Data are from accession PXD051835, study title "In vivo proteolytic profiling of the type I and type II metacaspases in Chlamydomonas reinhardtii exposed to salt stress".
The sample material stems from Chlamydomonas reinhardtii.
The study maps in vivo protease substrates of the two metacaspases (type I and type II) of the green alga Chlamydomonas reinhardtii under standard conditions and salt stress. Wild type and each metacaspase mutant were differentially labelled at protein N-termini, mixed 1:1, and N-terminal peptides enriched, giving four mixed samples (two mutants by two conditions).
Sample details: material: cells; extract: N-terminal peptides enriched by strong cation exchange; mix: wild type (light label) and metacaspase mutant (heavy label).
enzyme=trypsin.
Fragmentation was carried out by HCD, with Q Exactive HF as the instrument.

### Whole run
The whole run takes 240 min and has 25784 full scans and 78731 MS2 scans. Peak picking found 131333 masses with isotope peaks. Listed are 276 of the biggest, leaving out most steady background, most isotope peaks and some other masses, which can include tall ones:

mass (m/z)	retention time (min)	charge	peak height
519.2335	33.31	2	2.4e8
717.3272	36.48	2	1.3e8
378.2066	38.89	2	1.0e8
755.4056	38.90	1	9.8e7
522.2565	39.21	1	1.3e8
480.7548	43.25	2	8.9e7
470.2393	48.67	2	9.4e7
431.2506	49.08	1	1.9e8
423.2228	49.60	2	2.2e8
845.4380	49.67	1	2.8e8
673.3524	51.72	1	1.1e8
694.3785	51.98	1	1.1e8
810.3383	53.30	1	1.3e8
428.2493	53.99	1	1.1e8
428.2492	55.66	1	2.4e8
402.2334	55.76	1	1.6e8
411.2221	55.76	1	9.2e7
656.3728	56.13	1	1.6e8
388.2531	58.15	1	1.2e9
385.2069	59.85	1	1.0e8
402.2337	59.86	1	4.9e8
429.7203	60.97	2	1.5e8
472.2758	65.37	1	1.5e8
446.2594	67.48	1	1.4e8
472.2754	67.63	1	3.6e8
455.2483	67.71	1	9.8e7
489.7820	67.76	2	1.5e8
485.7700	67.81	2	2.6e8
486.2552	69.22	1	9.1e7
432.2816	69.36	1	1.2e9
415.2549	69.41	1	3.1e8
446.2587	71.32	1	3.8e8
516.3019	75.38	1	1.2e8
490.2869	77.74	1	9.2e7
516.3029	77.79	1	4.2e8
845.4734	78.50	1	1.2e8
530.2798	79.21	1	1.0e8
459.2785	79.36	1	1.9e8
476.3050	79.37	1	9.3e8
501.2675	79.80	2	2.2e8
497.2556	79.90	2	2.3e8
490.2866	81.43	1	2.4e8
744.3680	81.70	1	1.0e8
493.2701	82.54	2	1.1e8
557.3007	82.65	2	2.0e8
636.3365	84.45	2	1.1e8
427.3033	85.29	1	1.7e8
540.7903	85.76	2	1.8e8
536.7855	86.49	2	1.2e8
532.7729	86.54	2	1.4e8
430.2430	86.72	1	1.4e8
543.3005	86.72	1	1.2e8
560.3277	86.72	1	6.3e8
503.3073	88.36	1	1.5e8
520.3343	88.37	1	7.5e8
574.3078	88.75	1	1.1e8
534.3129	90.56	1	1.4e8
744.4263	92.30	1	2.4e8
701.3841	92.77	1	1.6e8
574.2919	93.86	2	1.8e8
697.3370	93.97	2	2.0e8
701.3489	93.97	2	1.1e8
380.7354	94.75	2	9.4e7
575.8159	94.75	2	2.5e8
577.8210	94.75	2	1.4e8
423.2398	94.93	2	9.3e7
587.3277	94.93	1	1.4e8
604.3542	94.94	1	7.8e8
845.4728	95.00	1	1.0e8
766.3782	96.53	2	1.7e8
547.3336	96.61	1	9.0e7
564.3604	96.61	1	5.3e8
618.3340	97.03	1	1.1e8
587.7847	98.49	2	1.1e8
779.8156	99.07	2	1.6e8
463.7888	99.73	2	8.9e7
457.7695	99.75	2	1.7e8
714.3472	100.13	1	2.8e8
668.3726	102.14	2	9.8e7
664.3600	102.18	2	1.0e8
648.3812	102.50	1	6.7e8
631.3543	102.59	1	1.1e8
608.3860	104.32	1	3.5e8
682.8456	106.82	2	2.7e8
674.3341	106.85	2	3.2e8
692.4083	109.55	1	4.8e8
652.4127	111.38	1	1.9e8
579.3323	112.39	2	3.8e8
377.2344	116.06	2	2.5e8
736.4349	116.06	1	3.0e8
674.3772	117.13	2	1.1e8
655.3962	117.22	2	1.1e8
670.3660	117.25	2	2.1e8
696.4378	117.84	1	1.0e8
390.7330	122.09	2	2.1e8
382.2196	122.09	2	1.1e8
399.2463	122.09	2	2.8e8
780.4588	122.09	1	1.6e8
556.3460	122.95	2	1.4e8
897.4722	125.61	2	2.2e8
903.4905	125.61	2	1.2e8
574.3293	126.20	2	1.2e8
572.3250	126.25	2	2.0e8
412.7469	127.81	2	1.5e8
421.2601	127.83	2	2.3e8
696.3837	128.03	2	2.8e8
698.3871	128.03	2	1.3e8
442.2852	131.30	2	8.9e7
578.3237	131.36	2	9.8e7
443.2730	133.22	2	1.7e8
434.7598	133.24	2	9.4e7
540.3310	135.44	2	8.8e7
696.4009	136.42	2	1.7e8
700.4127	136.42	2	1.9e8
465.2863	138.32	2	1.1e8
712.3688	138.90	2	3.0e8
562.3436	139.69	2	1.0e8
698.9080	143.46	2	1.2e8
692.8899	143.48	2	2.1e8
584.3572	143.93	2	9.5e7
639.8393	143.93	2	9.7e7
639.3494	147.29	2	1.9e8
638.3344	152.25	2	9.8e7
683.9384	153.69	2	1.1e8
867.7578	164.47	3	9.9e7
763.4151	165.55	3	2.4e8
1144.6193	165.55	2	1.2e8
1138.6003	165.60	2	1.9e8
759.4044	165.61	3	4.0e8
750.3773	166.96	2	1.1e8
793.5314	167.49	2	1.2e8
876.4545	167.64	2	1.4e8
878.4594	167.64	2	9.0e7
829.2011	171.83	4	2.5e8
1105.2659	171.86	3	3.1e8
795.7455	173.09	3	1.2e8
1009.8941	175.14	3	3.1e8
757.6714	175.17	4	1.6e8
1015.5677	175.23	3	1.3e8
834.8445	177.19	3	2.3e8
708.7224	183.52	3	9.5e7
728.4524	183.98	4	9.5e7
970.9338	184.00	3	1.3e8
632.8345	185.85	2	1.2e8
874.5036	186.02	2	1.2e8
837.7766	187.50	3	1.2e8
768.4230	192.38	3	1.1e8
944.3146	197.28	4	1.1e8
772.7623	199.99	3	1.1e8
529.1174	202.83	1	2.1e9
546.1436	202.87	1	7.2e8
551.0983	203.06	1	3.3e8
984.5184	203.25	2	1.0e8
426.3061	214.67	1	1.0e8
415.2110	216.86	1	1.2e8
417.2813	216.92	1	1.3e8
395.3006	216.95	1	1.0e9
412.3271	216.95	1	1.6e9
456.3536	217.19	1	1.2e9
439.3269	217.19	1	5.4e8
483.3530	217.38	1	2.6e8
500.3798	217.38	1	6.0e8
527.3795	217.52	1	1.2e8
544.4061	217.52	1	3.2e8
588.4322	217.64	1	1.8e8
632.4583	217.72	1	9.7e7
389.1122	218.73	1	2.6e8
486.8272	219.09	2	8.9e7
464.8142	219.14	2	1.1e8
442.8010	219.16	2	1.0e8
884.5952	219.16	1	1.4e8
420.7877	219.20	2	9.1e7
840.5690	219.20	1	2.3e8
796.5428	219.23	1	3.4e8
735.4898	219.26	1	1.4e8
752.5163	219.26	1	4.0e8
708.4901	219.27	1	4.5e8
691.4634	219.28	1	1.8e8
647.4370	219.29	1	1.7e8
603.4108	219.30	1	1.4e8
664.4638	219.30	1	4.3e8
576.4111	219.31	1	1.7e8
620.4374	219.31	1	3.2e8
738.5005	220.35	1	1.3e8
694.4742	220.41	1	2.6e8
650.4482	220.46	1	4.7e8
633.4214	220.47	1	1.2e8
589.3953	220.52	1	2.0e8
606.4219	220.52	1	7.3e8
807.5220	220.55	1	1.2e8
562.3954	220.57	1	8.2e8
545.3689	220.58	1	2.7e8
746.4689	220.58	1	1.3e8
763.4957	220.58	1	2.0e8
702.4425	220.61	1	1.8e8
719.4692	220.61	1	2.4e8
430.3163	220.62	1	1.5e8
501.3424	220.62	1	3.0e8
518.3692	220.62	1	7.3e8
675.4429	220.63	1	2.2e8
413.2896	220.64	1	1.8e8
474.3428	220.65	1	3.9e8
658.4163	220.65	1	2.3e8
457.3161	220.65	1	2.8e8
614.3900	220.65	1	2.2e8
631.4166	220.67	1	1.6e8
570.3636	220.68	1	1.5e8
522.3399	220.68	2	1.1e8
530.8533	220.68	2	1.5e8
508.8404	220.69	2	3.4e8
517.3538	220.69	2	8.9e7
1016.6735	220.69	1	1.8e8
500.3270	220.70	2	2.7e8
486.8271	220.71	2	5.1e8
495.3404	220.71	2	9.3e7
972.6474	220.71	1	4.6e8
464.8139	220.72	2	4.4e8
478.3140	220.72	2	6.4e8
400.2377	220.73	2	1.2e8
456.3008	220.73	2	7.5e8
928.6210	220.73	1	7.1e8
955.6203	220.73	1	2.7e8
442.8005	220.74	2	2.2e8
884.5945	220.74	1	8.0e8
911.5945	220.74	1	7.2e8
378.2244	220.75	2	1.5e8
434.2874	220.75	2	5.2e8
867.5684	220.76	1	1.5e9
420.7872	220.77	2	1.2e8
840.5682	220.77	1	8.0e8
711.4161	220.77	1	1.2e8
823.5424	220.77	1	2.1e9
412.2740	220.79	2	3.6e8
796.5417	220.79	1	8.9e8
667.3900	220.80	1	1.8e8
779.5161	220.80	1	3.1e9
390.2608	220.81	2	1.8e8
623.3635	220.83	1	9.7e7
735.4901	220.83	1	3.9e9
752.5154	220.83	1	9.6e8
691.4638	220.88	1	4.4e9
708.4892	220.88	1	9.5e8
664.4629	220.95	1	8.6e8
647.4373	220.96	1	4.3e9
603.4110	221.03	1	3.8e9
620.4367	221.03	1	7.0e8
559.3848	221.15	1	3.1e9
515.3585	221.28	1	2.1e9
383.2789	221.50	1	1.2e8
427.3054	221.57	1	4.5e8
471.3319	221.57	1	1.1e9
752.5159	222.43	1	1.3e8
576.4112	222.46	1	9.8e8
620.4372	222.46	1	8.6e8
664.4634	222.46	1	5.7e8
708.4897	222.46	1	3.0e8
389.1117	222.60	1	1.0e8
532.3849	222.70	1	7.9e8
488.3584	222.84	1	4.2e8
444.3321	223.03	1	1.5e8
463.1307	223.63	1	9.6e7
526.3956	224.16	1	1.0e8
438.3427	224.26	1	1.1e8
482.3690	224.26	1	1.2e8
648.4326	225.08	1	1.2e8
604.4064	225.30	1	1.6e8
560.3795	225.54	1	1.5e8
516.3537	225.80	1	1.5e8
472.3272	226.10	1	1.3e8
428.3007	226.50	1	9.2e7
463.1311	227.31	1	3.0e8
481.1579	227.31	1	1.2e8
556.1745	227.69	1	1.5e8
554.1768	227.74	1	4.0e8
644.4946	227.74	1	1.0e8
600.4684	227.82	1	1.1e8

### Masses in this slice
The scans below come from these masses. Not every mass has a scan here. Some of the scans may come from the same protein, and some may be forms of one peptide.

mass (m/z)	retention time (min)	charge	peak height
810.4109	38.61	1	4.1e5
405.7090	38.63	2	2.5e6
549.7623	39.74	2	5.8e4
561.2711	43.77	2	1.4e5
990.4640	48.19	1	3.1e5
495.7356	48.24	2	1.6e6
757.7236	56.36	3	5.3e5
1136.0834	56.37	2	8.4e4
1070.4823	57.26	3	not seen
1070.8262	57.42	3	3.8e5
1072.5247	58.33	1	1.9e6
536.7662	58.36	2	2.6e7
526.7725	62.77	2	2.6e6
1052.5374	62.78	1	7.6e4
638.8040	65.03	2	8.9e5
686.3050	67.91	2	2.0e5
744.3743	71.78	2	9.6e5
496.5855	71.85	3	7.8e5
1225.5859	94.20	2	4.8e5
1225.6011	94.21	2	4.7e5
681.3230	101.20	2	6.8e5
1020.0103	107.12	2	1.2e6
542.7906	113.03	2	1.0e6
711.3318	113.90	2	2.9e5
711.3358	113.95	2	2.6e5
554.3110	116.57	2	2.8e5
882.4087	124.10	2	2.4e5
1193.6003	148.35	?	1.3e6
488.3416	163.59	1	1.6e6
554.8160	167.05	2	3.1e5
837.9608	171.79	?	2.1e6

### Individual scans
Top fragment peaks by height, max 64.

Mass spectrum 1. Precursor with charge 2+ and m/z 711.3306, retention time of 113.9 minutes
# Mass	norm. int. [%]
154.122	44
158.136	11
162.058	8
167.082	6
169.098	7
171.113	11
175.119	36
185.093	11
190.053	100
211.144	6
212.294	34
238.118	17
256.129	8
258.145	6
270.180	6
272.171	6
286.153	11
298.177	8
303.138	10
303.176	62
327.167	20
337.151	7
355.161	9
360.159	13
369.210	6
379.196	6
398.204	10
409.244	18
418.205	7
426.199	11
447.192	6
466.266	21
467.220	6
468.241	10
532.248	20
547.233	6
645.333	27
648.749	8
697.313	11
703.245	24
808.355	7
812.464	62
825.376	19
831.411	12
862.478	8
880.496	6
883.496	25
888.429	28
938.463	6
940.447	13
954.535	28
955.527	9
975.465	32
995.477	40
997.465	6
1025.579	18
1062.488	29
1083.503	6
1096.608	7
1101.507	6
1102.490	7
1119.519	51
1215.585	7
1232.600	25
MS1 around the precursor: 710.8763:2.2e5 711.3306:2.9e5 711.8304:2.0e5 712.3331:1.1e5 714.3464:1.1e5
Best hit: (+42.01)-M(+15.99)IGSSGWLNDQR
Assignment confidence: firm, 99%
Other contenders: none in contention
Source protein: Uncharacterized protein (CHLRE_09g389100v5, A8IZM3)
Marked peaks:
mz,ion
162.058,a1
171.113,internal IG
175.119,y1
190.053,b1
258.145,internal IGS
286.153,y2-17
303.138,b2
303.176,y2
360.159,b3
418.205,y3
447.192,b4
532.248,y4
645.333,y5
831.411,y6
888.429,y7
940.447,b9-64
975.465,y8
1062.488,y9
1101.507,y10-18
1102.490,y10-17
1119.519,y10
1215.585,y11-17
1232.600,y11

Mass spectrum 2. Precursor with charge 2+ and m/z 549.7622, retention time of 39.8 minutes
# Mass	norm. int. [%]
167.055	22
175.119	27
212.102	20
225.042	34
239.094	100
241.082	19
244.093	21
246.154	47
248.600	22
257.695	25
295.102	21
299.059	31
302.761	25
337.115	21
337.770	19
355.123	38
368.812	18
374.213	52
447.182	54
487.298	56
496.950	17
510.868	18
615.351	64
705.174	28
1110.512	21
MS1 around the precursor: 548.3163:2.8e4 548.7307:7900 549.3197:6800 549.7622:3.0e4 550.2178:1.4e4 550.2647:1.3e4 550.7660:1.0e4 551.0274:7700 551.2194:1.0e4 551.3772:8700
Best hit: (-17.03)-QENEQLQAR
Assignment confidence: firm, 99%
Other contenders: none in contention
Source protein: Uncharacterized protein (CHLRE_06g275950v5, A0A2K3DNN1)
Marked peaks:
mz,ion
175.119,y1
241.082,b2
246.154,y2
337.115,b3-18
355.123,b3
374.213,y3
487.298,y4
615.351,y5

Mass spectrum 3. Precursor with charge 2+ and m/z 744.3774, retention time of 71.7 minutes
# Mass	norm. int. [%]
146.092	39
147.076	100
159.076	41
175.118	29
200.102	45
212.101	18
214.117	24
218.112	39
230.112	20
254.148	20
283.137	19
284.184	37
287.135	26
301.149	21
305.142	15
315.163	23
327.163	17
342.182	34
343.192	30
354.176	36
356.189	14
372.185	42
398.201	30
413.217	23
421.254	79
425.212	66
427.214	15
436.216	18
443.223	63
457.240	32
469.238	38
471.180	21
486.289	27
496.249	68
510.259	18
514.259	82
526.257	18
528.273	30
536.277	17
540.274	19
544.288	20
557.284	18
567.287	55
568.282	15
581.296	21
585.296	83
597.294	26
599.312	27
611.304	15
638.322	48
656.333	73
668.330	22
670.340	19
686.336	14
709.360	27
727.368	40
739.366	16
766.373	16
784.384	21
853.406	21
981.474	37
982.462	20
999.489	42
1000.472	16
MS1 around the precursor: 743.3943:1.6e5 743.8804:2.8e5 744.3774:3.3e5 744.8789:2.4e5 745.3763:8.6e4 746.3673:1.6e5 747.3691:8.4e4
Best hit: AAATGAAAAAGSQLASAQ
Assignment confidence: firm, 99%
Other contenders: none in contention
Source protein: Uncharacterized protein (CHLRE_06g263250v5, A0A2K3DMT2)
Marked peaks:
mz,ion
147.076,y1
159.076,internal TG
200.102,y2-18
212.101,internal ATG-18
214.117,b3
218.112,y2
230.112,internal ATG
287.135,y3-18
301.149,internal AATG
305.142,y3
315.163,b4
354.176,b5-18
372.185,b5
425.212,b6-18
443.223,b6
496.249,b7-18
514.259,b7
567.287,b8-18
585.296,b8
599.312,y6-18
638.322,b9-18
656.333,b9
686.336,y7-18
709.360,b10-18
727.368,b10
766.373,b11-18
784.384,b11
853.406,b12-18
981.474,b13-18
982.462,b13-17
999.489,b13

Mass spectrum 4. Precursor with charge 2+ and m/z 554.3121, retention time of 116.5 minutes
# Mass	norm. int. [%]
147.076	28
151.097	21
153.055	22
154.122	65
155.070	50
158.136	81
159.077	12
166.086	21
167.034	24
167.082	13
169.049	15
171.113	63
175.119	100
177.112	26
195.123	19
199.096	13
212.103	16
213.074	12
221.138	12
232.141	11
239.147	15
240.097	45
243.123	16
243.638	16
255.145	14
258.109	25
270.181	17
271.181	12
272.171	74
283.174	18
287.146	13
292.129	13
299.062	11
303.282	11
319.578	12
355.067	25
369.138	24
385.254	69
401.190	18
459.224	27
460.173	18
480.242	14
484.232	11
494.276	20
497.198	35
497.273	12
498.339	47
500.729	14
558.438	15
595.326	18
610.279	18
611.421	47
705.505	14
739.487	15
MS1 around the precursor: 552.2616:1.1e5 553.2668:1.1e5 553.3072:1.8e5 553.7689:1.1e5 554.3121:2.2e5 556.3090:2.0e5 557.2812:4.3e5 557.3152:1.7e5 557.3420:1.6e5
Best hit: (-17.03)-QQEQLLLPR
Assignment confidence: firm, 99%
Other contenders: none in contention
Source protein: Uncharacterized protein (CHLRE_04g217917v5, A0A2K3DTF3)
Marked peaks:
mz,ion
175.119,y1
212.103,a2
240.097,b2
255.145,y2-17
272.171,y2
369.138,b3
385.254,y3
497.198,b4
498.339,y4
610.279,b5
611.421,y5
739.487,y6

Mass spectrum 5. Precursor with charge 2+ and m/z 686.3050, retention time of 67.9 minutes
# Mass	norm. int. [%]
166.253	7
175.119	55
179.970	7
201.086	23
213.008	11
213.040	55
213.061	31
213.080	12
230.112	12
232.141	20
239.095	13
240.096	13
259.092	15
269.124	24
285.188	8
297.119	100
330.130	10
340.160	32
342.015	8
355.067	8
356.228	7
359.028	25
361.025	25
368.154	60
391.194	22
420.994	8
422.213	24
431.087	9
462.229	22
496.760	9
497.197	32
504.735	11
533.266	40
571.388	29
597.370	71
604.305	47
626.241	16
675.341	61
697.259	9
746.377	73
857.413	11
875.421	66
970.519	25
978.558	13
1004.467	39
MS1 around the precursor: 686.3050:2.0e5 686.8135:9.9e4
Best hit: (-17.03)-QAGGAEEAAAAASER
Assignment confidence: firm, 99%
Other contenders: none in contention
Source protein: Uncharacterized protein (CHLRE_06g275950v5, A0A2K3DNN1)
Marked peaks:
mz,ion
175.119,y1
201.086,internal AE
230.112,internal AAS
240.096,b3
259.092,internal EE
269.124,a4
297.119,b4
330.130,internal AEE
340.160,a5
368.154,b5
391.194,y3
462.229,y4
497.197,b6
533.266,y5
604.305,y6
626.241,b7
675.341,y7
746.377,y8
857.413,y9-18
875.421,y9
1004.467,y10

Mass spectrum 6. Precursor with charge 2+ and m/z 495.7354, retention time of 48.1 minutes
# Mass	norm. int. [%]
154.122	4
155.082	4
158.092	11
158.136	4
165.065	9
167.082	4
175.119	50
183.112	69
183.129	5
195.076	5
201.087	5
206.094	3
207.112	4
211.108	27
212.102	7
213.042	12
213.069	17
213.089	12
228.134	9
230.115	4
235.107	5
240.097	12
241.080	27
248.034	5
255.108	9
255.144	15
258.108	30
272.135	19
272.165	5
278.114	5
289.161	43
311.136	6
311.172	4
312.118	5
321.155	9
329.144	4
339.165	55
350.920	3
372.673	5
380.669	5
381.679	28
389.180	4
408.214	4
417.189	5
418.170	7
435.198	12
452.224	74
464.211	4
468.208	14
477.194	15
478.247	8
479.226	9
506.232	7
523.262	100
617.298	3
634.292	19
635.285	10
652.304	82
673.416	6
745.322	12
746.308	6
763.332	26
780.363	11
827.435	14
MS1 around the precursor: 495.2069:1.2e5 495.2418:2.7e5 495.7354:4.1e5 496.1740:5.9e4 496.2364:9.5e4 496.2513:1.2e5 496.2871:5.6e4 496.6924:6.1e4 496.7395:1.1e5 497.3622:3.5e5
Best hit: (-17.03)-QVQEAYNR
Assignment confidence: firm, 99%
Other contenders: none in contention
Source protein: Uncharacterized protein (CHLRE_06g278255v5, A0A2K3DPC8)
Marked peaks:
mz,ion
158.092,y1-17
175.119,y1
183.112,a2
201.087,internal EA
207.112,internal AY-28
211.108,b2
228.134,internal VQ
230.115,internal QE-28
235.107,internal AY
240.097,internal QE-18
258.108,internal QE
272.135,y2-17
278.114,internal YN
289.161,y2
311.136,internal QEA-18
311.172,a3
321.155,b3-18
329.144,internal QEA
339.165,b3
381.679,y6-18(2+)
435.198,y3-17
452.224,y3
468.208,b4
506.232,y4-17
523.262,y4
634.292,y5-18
652.304,y5
763.332,y6-17
780.363,y6

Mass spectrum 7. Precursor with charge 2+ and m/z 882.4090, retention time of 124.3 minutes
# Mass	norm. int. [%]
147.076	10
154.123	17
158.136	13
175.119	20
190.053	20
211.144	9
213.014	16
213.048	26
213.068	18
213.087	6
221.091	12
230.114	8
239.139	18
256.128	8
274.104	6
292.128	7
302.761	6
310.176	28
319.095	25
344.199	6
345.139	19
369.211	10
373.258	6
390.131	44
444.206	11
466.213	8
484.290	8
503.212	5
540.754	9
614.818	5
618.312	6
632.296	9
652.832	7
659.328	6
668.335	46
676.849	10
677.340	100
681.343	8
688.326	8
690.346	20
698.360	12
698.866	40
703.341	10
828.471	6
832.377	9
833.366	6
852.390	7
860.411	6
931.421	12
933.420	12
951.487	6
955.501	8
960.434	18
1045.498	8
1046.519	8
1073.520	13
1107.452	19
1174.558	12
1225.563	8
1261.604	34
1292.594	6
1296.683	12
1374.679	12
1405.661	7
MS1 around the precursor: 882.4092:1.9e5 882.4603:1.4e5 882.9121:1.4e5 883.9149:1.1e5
Best hit: (+42.01)-M(+15.99)EAISTLQEAEAQER
Assignment confidence: firm, 99%
Other contenders: none in contention
Source protein: Uncharacterized protein (CHLRE_12g511300v5, A0A2K3D2J5)
Marked peaks:
mz,ion
175.119,y1
190.053,b1
319.095,b2
390.131,b3
503.212,b4
632.296,y5
703.341,y6
832.377,y7
960.434,y8
1073.520,y9
1174.558,y10
1261.604,y11
1374.679,y12

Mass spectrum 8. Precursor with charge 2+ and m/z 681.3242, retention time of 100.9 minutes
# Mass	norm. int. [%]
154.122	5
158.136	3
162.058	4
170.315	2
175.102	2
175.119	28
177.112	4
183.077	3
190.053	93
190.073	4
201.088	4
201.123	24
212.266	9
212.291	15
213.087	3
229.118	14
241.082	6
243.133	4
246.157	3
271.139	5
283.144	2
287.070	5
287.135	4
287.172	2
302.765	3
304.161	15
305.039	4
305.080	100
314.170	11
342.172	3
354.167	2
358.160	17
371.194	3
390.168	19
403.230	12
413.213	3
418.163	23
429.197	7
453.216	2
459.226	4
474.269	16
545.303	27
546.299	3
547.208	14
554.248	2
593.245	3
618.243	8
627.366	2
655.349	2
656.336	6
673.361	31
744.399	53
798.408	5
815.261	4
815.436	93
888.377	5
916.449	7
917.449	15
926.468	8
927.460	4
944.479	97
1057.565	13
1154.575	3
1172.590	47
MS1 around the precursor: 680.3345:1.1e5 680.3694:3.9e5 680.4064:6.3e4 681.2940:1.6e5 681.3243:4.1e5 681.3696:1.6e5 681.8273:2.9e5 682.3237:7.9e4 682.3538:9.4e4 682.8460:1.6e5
Best hit: (+42.01)-M(+15.99)DLEAAQAAVER
Assignment confidence: firm, 99%
Other contenders: none in contention
Source protein: Exportin-4 (CHLRE_09g404350v5, A0A2K3DCL6)
Marked peaks:
mz,ion
162.058,a1
175.119,y1
183.077,internal EA-18
190.053,b1
201.088,internal EA
201.123,internal DL-28
229.118,internal DL
241.082,b2-64
243.133,internal LE
271.139,internal AAQ
287.070,b2-18
287.135,y2-17
304.161,y2
305.080,b2
314.170,internal LEA
354.167,b3-64
358.160,internal DLE
371.194,internal AAVE
390.168,a3
403.230,y3
418.163,b3
429.197,internal DLEA
474.269,y4
545.303,y5
547.208,b4
554.248,b5-64
618.243,b5
655.349,y6-18
656.336,y6-17
673.361,y6
744.399,y7
798.408,y8-17
815.436,y8
888.377,b8
926.468,y9-18
927.460,y9-17
944.479,y9
1057.565,y10
1154.575,y11-18
1172.590,y11

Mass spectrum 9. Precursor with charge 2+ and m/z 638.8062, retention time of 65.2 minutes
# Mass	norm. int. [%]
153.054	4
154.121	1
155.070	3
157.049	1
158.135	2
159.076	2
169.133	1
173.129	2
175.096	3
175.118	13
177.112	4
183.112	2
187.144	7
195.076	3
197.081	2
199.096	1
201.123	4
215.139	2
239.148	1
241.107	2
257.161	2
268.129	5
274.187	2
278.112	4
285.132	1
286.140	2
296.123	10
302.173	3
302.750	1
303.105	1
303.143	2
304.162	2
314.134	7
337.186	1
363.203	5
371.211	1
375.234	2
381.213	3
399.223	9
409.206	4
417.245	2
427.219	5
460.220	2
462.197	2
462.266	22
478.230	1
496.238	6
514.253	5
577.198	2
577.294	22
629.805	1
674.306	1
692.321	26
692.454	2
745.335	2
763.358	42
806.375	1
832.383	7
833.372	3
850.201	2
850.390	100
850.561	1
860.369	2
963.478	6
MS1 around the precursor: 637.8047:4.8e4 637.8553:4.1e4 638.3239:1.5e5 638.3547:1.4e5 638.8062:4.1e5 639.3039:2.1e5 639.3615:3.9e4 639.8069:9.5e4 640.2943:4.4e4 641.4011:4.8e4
Best hit: (-17.03)-QTTLSADDSTVR
Assignment confidence: firm, 99%
Other contenders: none in contention
Source protein: Uncharacterized protein (CHLRE_12g548900v5, A0A2K3D6B3)
Marked peaks:
mz,ion
159.076,internal SA
173.129,internal LS-28
175.118,y1
183.112,internal LS-18
187.144,internal TL-28
195.076,b2-18
201.123,internal LS
215.139,internal TL
257.161,y2-17
274.187,y2
286.140,a3
296.123,b3-18
302.173,internal TLS
314.134,b3
375.234,y3
399.223,a4
409.206,b4-18
427.219,b4
462.266,y4
496.238,b5-18
514.253,b5
577.294,y5
629.805,parent-18(2+)
674.306,y6-18
692.321,y6
763.358,y7
832.383,y8-18
833.372,y8-17
850.390,y8
963.478,y9

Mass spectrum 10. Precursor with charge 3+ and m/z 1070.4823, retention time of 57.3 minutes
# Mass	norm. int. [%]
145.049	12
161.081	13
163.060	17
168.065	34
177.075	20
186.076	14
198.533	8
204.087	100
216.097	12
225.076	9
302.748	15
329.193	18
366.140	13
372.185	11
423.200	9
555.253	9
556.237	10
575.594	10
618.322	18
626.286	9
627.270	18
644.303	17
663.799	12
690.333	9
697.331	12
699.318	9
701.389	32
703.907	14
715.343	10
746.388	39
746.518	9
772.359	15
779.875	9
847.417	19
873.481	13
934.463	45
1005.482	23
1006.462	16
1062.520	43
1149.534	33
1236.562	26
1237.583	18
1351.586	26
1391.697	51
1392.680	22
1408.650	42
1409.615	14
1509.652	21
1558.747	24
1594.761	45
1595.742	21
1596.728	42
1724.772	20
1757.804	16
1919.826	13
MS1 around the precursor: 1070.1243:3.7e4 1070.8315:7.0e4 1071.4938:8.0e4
Best hit: AASAASNAAGPGTSASAAAGASTGDSSGASTGASTTGPR
Assignment confidence: good, 90%
Other contenders: none in contention
Source protein: HotDog ACOT-type domain-containing protein (CHLRE_16g683350v5, A0A2K3CUX0)
Marked peaks:
mz,ion
216.097,internal GAS
329.193,y3
372.185,b5
555.253,b7-18
556.237,b7-17
618.322,y6
626.286,b8-18
627.270,b8-17
644.303,b8
697.331,b9-18
715.343,b9
746.388,y8
772.359,b10
847.417,y9
934.463,y10
1005.482,y11
1062.520,y12
1149.534,y13
1236.562,y14
1351.586,y15
1408.650,y16
1509.652,y17
1595.742,b21-18
1596.728,y18
1724.772,y20

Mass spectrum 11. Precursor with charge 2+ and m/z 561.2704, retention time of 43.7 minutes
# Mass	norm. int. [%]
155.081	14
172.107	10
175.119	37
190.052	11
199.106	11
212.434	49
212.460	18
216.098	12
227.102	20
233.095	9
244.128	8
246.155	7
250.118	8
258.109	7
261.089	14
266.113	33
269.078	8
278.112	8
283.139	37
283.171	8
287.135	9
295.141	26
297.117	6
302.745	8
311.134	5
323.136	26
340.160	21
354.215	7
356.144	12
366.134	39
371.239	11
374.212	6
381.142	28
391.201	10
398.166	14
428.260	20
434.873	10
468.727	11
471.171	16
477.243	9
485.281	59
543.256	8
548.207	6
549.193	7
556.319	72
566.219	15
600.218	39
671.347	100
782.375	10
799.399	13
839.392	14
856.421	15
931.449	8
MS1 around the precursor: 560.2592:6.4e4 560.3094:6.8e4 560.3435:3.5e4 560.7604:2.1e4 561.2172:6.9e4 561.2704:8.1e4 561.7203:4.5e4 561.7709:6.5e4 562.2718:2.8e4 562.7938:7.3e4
Best hit: (-17.03)-QGPGQDAGGPVR
Assignment confidence: firm, 99%
Other contenders: none in contention
Source protein: FAST kinase leucine-rich domain-containing protein (CHLRE_06g272450v5, A0A2K3DNH6)
Marked peaks:
mz,ion
155.081,internal GP
175.119,y1
266.113,b3
283.139,internal PGQ
295.141,a4
323.136,b4
340.160,internal GPGQ
354.215,y3-17
371.239,y3
391.201,y8-18(2+)
398.166,internal PGQD
428.260,y4
468.727,y10-17(2+)
477.243,y10(2+)
485.281,y5
548.207,b6-18
549.193,b6-17
556.319,y6
566.219,b6
671.347,y7
782.375,y8-17
799.399,y8
839.392,y9-17
856.421,y9

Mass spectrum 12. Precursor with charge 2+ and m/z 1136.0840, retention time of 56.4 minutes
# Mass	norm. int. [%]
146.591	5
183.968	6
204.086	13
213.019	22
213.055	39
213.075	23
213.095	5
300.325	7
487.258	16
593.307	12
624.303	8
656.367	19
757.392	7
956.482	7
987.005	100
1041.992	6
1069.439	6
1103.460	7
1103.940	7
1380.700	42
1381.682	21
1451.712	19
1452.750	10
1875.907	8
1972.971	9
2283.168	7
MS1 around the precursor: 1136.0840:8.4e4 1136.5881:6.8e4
Best hit: AVQPPAQQAPQAQAQQAAPASGR
Assignment confidence: good, 90%
Other contenders: none in contention
Source protein: ATP-dependent RNA helicase (CHLRE_16g661900v5, A0A2K3CTK9)
Marked peaks:
mz,ion
487.258,y5
624.303,internal PQAQAQ
757.392,y8
956.482,y10
987.005,y20(2+)
1380.700,y14
1451.712,y15
1875.907,y19
1972.971,y20

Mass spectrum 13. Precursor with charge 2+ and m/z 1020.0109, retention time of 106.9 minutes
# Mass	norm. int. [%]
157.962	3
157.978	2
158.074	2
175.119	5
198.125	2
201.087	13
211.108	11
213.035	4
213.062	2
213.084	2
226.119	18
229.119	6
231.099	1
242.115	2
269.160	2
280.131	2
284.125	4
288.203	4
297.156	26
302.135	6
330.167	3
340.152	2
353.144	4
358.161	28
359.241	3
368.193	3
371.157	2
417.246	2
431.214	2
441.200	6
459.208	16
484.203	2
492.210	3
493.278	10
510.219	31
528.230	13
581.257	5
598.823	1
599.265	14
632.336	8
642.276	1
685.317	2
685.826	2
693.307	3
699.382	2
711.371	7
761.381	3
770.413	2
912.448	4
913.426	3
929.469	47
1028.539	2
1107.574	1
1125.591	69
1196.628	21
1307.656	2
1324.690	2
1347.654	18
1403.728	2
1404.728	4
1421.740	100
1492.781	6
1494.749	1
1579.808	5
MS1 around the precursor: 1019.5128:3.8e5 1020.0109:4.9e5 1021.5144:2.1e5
Best hit: ASAETSAPQAPVPAESQELR
Assignment confidence: firm, 99%
Other contenders: none in contention
Source protein: GST N-terminal domain-containing protein (CHLRE_06g261500v5, A0A2K3DMQ1)
Marked peaks:
mz,ion
175.119,y1
198.125,internal PQ-28
201.087,internal AE
226.119,internal PQ
231.099,internal ET
284.125,internal AET-18
288.203,y2
297.156,internal APQ
302.135,internal AET
368.193,internal APQA
417.246,y3
493.278,internal PQAPV
598.823,y11(2+)
632.336,y5
642.276,internal PAESQE
711.371,y13(2+)
761.381,y6
912.448,y8-17
929.469,y8
1028.539,y9
1107.574,y10-18
1125.591,y10
1196.628,y11
1307.656,y12-17
1324.690,y12
1403.728,y13-18
1421.740,y13
1492.781,y14
1579.808,y15

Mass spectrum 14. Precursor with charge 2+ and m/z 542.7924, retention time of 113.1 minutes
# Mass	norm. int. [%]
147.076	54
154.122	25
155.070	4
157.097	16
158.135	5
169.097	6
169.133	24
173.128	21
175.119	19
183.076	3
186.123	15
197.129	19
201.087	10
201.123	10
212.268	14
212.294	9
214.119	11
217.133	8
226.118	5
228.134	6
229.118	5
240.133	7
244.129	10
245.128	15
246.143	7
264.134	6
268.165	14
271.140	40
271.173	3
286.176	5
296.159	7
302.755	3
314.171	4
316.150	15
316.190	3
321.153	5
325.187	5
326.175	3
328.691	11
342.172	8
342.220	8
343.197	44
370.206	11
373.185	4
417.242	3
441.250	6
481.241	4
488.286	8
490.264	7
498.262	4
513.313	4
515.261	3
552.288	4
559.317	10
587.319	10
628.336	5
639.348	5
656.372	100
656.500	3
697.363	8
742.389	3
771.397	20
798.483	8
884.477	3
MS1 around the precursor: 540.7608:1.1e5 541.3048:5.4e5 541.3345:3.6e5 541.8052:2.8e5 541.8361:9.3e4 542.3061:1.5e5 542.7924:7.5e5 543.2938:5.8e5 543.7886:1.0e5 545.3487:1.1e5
Best hit: GVNVQPFPVQ
Assignment confidence: firm, 99%
Other contenders: none in contention
Source protein: Protein transport protein SEC23 (CHLRE_10g447350v5, A0A2K3DAX9)
Marked peaks:
mz,ion
147.076,y1
157.097,b2
228.134,y2-18
229.118,y2-17
246.143,y2
271.140,b3
325.187,y3-18
326.175,y3-17
343.197,y3
370.206,b4
373.185,internal QPF
441.250,internal PFPV
481.241,b5-17
490.264,y4
498.262,b5
587.319,y5
742.389,b7

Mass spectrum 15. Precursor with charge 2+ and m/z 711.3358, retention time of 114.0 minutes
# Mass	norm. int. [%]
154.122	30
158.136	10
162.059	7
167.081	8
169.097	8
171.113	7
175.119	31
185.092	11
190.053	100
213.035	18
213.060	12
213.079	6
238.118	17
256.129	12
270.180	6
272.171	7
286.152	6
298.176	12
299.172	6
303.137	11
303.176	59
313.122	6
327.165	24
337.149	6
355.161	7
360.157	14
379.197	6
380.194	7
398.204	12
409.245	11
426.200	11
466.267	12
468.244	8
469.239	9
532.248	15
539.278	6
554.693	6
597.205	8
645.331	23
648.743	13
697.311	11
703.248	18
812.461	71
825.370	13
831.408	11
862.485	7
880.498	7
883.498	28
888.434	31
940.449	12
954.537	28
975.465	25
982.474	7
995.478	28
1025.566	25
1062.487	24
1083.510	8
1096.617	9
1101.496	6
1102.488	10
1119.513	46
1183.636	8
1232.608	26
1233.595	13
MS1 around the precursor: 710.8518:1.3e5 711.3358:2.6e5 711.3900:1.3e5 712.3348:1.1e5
The same precursor as scan 1 and at about the same time. Recurring here: scan 1's y4, y5, y6, y7, y8, y9, y10 and y11.
Best hit: (+42.01)-M(+15.99)IGSSGWLNDQR
Assignment confidence: good, 90%
Other contenders: none in contention
Source protein: Uncharacterized protein (CHLRE_09g389100v5, A8IZM3)
Marked peaks:
mz,ion
162.059,a1
171.113,internal IG
175.119,y1
190.053,b1
286.152,y2-17
303.137,b2
303.176,y2
360.157,b3
532.248,y4
645.331,y5
831.408,y6
888.434,y7
940.449,b9-64
975.465,y8
1062.487,y9
1101.496,y10-18
1102.488,y10-17
1119.513,y10
1232.608,y11

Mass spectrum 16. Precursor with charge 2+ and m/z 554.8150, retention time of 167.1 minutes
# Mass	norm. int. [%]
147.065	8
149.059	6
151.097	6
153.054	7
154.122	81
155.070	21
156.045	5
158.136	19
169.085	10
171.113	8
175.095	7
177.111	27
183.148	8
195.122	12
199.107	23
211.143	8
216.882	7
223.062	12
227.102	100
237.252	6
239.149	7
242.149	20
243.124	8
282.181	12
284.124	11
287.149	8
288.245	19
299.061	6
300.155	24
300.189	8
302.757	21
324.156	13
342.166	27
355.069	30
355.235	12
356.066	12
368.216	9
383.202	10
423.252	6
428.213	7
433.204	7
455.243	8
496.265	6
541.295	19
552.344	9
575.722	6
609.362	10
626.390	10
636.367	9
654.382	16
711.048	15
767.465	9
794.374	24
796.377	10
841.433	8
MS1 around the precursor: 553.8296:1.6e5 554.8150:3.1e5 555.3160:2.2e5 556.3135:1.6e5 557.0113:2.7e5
Best hit: LGELAGLLPEP
Assignment confidence: firm, 99%
Other contenders: none in contention
Source protein: Inositol-pentakisphosphate 2-kinase (CHLRE_04g229000v5, A0A2K3DUX1)
Marked peaks:
mz,ion
171.113,b2
227.102,y2-18
242.149,internal LAG
300.155,b3
324.156,y3-18
342.166,y3
355.235,internal LAGL
455.243,y4
541.295,b6
626.390,a7
636.367,b7-18
654.382,b7
767.465,b8

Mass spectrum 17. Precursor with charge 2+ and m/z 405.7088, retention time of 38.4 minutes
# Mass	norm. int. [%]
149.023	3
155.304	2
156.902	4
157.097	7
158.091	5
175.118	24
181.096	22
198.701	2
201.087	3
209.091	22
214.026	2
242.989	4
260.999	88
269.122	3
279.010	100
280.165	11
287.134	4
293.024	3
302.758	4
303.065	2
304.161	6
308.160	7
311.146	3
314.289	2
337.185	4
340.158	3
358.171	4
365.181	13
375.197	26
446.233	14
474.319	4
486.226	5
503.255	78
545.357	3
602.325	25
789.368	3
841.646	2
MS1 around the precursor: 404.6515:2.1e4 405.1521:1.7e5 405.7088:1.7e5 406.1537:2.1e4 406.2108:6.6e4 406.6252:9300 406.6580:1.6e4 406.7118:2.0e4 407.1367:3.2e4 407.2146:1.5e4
Best hit: (-17.03)-QPVGAAER
Assignment confidence: firm, 99%
Other contenders: none in contention
Source protein: Uncharacterized protein (CHLRE_13g562750v5, A0A2K3CZ18)
Marked peaks:
mz,ion
157.097,internal VG
158.091,y1-17
175.118,y1
181.096,a2
201.087,internal AE
209.091,b2
280.165,a3
287.134,y2-17
304.161,y2
308.160,b3
337.185,a4
358.171,y3-17
365.181,b4
375.197,y3
446.233,y4
486.226,y5-17
503.255,y5
602.325,y6

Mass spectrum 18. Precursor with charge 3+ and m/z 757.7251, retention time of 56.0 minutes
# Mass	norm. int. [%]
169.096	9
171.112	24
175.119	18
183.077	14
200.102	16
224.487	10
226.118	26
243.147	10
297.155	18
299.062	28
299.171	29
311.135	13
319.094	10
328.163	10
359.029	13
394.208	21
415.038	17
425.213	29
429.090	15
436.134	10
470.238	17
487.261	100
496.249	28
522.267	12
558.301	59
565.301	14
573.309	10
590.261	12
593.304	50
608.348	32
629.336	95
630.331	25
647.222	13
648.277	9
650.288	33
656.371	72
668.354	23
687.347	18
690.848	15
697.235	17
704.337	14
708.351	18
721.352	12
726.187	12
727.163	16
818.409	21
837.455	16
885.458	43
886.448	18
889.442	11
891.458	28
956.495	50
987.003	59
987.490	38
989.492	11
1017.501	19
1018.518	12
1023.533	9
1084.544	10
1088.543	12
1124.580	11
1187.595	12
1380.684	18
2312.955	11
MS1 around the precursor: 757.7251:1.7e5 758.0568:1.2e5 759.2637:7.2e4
The same neutral mass as scan 12, in a different charge state and at about the same time. The peaks in common include that scan's y5, y10, y14 and y20(2+).
Best hit: AVQPPAQQAPQAQAQQAAPASGR
Assignment confidence: good, 90%
Other contenders: none in contention
Source protein: ATP-dependent RNA helicase (CHLRE_16g661900v5, A0A2K3CTK9)
Marked peaks:
mz,ion
171.112,b2
175.119,y1
297.155,internal PAQ
299.171,b3
328.163,internal AQQ
394.208,internal QPPA
425.213,internal PAQQ
470.238,y5-17
487.261,y5
496.249,internal PAQQA
522.267,internal PPAQQ
558.301,y6
593.304,internal PPAQQA
629.336,y7
690.848,y14(2+)
885.458,y9
891.458,b9
956.495,y10
987.003,y20(2+)
1084.544,y11
1187.595,b12
1380.684,y14

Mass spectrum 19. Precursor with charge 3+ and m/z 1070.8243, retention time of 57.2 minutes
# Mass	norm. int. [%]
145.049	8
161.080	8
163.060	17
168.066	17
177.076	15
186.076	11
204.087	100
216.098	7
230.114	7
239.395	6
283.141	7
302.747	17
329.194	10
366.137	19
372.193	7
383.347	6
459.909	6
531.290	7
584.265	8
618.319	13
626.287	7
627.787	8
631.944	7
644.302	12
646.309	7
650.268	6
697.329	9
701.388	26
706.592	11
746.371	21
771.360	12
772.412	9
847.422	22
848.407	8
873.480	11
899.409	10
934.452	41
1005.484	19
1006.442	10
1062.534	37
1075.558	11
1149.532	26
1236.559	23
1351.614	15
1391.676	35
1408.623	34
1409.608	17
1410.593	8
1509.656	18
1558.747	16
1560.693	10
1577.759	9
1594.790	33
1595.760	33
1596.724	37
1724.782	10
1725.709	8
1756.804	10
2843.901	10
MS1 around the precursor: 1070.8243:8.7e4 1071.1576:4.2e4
Best hit: AASAASNAAGPGTSASAAAGASTGDSSGASTGASTTGPR via the M+1 peak
Assignment confidence: good, 90%
Other contenders: none in contention
Source protein: HotDog ACOT-type domain-containing protein (CHLRE_16g683350v5, A0A2K3CUX0)
Marked peaks:
mz,ion
216.098,internal GAS
230.114,b3
283.141,b4-18
329.194,y3
372.193,b5
531.290,y5
618.319,y6
626.287,b8-18
644.302,b8
697.329,b9-18
746.371,y8
847.422,y9
934.452,y10
1005.484,y11
1062.534,y12
1149.532,y13
1236.559,y14
1351.614,y15
1408.623,y16
1509.656,y17
1560.693,y38-18(2+)
1595.760,b21-18
1596.724,y18
1724.782,y20

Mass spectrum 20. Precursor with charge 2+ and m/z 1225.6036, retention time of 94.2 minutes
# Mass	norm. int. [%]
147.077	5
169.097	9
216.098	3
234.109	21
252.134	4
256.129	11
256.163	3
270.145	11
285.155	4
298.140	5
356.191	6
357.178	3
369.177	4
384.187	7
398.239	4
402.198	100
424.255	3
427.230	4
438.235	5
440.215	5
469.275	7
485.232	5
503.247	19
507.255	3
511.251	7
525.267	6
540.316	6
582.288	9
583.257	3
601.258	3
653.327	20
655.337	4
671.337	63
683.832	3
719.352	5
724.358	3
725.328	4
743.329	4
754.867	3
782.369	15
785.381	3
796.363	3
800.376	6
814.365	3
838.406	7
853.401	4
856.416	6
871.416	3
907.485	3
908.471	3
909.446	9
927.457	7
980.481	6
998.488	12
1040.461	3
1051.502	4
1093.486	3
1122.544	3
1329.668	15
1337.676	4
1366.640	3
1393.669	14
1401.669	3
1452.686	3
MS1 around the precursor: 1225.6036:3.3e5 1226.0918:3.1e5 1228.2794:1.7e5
Best hit: LAAAAAADGGSAAPEAAAAAAEPATPASQ
Assignment confidence: firm, 99%
Other contenders: none in contention
Source protein: Aminoacyl-transfer RNA synthetases class-II family profile domain-containing protein (CHLRE_02g142352v5, A0A2K3E417)
Marked peaks:
mz,ion
147.077,y1
169.097,internal AP
216.098,y2-18
234.109,y2
252.134,internal PAT-18
256.129,internal PAS
256.163,b3
270.145,internal PAT
285.155,internal AAAA
298.140,internal APE
357.178,internal TPAS
369.177,internal AAPE
384.187,y4-18
398.239,b5
402.198,y4
438.235,internal PATPA
440.215,internal PEAAA
469.275,b6
485.232,y5-18
503.247,y5
511.251,internal PEAAAA
525.267,internal PATPAS
540.316,b7
653.327,y7-18
655.337,b8
671.337,y7
782.369,y8-18
800.376,y8
838.406,b11-18
853.401,y9-18
856.416,b11
871.416,y9
909.446,b12-18
927.457,b12
980.481,b13-18
998.488,b13
1452.686,y16

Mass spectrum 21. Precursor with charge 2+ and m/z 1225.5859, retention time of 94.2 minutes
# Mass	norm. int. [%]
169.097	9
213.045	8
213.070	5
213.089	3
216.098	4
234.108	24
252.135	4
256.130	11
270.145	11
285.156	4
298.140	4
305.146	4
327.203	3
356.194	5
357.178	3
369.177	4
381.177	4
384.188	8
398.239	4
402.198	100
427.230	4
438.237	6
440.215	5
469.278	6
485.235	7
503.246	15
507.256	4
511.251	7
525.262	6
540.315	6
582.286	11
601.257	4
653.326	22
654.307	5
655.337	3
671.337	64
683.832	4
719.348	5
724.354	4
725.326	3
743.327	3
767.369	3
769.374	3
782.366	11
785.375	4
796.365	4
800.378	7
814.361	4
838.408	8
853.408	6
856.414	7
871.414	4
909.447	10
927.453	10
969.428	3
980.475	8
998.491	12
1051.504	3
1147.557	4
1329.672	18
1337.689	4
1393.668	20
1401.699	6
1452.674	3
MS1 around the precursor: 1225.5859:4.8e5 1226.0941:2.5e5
Same precursor as scan 20 and at about the same time. Shared peaks include scan 20's b12, b13, y2, y4, y5, y7, y8 and y9.
Best hit: LAAAAAADGGSAAPEAAAAAAEPATPASQ
Assignment confidence: firm, 99%
Other contenders: none in contention
Source protein: Aminoacyl-transfer RNA synthetases class-II family profile domain-containing protein (CHLRE_02g142352v5, A0A2K3E417)
Marked peaks:
mz,ion
169.097,internal AP
216.098,y2-18
234.108,y2
252.135,internal PAT-18
256.130,internal PAS
270.145,internal PAT
285.156,internal AAAA
298.140,internal APE
305.146,y3
327.203,b4
357.178,internal TPAS
369.177,internal AAPE
384.188,y4-18
398.239,b5
402.198,y4
438.237,internal PATPA
440.215,internal PEAAA
469.278,b6
485.235,y5-18
503.246,y5
511.251,internal PEAAAA
540.315,b7
653.326,y7-18
654.307,y7-17
655.337,b8
671.337,y7
782.366,y8-18
800.378,y8
838.408,b11-18
853.408,y9-18
856.414,b11
871.414,y9
909.447,b12-18
927.453,b12
980.475,b13-18
998.491,b13

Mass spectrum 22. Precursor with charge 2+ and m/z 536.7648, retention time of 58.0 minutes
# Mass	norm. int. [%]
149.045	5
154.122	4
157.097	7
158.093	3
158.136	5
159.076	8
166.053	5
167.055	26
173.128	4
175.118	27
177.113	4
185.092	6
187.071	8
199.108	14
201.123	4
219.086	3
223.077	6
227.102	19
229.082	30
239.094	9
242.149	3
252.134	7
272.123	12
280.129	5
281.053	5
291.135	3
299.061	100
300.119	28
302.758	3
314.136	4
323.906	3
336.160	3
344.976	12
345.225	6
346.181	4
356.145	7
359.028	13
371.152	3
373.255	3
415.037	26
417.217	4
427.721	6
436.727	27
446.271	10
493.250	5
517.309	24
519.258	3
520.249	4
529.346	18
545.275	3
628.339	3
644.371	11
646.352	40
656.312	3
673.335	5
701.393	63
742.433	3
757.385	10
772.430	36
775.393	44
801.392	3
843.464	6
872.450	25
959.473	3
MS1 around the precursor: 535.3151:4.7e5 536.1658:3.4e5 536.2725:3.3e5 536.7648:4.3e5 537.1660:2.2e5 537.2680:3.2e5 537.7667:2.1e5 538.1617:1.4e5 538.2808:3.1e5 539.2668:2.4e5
Best hit: (+42.01)-ASPEEATAVR
Assignment confidence: firm, 99%
Other contenders: none in contention
Source protein: Protein kinase domain-containing protein (CHLRE_10g457700v5, A0A2K3DBM5)
Marked peaks:
mz,ion
158.093,y1-17
175.118,y1
280.129,b3-18
314.136,internal SPE
345.225,y3
356.145,internal PEE
427.721,y8-18(2+)
436.727,y8(2+)
446.271,y4
517.309,y5
628.339,y6-18
646.352,y6
757.385,y7-18
775.393,y7
872.450,y8
959.473,y9

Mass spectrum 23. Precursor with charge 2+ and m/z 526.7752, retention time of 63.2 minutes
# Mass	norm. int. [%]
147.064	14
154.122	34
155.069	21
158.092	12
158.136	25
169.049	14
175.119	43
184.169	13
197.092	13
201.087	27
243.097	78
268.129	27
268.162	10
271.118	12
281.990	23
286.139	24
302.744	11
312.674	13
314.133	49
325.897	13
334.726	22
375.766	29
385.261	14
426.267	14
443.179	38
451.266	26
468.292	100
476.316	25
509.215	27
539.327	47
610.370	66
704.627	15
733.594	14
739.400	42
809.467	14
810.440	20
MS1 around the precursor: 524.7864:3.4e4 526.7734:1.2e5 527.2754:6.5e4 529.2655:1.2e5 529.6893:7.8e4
Best hit: (+42.01)-AEAEAAPPVR
Assignment confidence: firm, 99%
Other contenders: none in contention
Source protein: SUI1 domain-containing protein (CHLRE_07g353550v5, A0A2K3DLH8)
Marked peaks:
mz,ion
158.092,y1-17
175.119,y1
201.087,internal EA
243.097,b2
286.139,a3
314.133,b3
443.179,b4
451.266,y4-17
468.292,y4
539.327,y5
610.370,y6
739.400,y7
810.440,y8

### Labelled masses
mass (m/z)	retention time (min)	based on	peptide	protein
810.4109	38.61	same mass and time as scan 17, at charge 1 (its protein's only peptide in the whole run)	(-17.03)-QPVGAAER	Uncharacterized protein (A0A2K3CZ18) (rests on one peptide)
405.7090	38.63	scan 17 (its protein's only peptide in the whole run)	(-17.03)-QPVGAAER	Uncharacterized protein (A0A2K3CZ18) (rests on one peptide)
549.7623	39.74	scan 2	(-17.03)-QENEQLQAR	Uncharacterized protein (A0A2K3DNN1)
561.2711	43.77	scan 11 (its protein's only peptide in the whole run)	(-17.03)-QGPGQDAGGPVR	FAST kinase leucine-rich domain-containing protein (A0A2K3DNH6) (rests on one peptide)
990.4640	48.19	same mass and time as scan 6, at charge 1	(-17.03)-QVQEAYNR	Uncharacterized protein (A0A2K3DPC8)
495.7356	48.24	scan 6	(-17.03)-QVQEAYNR	Uncharacterized protein (A0A2K3DPC8)
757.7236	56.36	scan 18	AVQPPAQQAPQAQAQQAAPASGR	ATP-dependent RNA helicase (A0A2K3CTK9)
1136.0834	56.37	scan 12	AVQPPAQQAPQAQAQQAAPASGR	ATP-dependent RNA helicase (A0A2K3CTK9)
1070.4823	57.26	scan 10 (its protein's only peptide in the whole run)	AASAASNAAGPGTSASAAAGASTGDSSGASTGASTTGPR	HotDog ACOT-type domain-containing protein (A0A2K3CUX0) (rests on one peptide)
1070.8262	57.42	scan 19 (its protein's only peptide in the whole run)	AASAASNAAGPGTSASAAAGASTGDSSGASTGASTTGPR via the M+1 peak	HotDog ACOT-type domain-containing protein (A0A2K3CUX0) (rests on one peptide)
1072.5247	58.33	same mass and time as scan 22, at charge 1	(+42.01)-ASPEEATAVR	Protein kinase domain-containing protein (A0A2K3DBM5)
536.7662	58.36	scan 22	(+42.01)-ASPEEATAVR	Protein kinase domain-containing protein (A0A2K3DBM5)
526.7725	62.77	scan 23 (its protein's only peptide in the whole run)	(+42.01)-AEAEAAPPVR	SUI1 domain-containing protein (A0A2K3DLH8) (rests on one peptide)
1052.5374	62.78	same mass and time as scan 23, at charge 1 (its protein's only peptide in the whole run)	(+42.01)-AEAEAAPPVR	SUI1 domain-containing protein (A0A2K3DLH8) (rests on one peptide)
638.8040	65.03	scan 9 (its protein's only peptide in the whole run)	(-17.03)-QTTLSADDSTVR	Uncharacterized protein (A0A2K3D6B3) (rests on one peptide)
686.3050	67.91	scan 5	(-17.03)-QAGGAEEAAAAASER	Uncharacterized protein (A0A2K3DNN1)
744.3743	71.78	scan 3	AAATGAAAAAGSQLASAQ	Uncharacterized protein (A0A2K3DMT2)
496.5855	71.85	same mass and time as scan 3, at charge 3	AAATGAAAAAGSQLASAQ	Uncharacterized protein (A0A2K3DMT2)
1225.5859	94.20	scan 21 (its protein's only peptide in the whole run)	LAAAAAADGGSAAPEAAAAAAEPATPASQ	Aminoacyl-transfer RNA synthetases class-II family profile domain-containing protein (A0A2K3E417) (rests on one peptide)
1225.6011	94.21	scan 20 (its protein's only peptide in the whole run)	LAAAAAADGGSAAPEAAAAAAEPATPASQ	Aminoacyl-transfer RNA synthetases class-II family profile domain-containing protein (A0A2K3E417) (rests on one peptide)
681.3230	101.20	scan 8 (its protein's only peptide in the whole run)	(+42.01)-M(+15.99)DLEAAQAAVER	Exportin-4 (A0A2K3DCL6) (rests on one peptide)
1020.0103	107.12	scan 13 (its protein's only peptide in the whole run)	ASAETSAPQAPVPAESQELR	GST N-terminal domain-containing protein (A0A2K3DMQ1) (rests on one peptide)
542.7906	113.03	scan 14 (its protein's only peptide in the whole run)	GVNVQPFPVQ	Protein transport protein SEC23 (A0A2K3DAX9) (rests on one peptide)
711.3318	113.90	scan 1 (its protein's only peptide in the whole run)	(+42.01)-M(+15.99)IGSSGWLNDQR	Uncharacterized protein (A8IZM3) (rests on one peptide)
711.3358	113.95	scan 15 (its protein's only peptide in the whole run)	(+42.01)-M(+15.99)IGSSGWLNDQR	Uncharacterized protein (A8IZM3) (rests on one peptide)
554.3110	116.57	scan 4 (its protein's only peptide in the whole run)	(-17.03)-QQEQLLLPR	Uncharacterized protein (A0A2K3DTF3) (rests on one peptide)
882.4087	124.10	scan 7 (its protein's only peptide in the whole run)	(+42.01)-M(+15.99)EAISTLQEAEAQER	Uncharacterized protein (A0A2K3D2J5) (rests on one peptide)
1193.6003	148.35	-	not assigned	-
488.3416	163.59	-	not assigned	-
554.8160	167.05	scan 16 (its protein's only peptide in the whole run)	LGELAGLLPEP	Inositol-pentakisphosphate 2-kinase (A0A2K3DUX1) (rests on one peptide)
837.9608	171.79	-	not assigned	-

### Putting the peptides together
- Scans 2 and 5: 2 peptides of Uncharacterized protein (CHLRE_06g275950v5, A0A2K3DNN1). These scans cover residues 682-690 and 1672-1686 of its 2136 residues.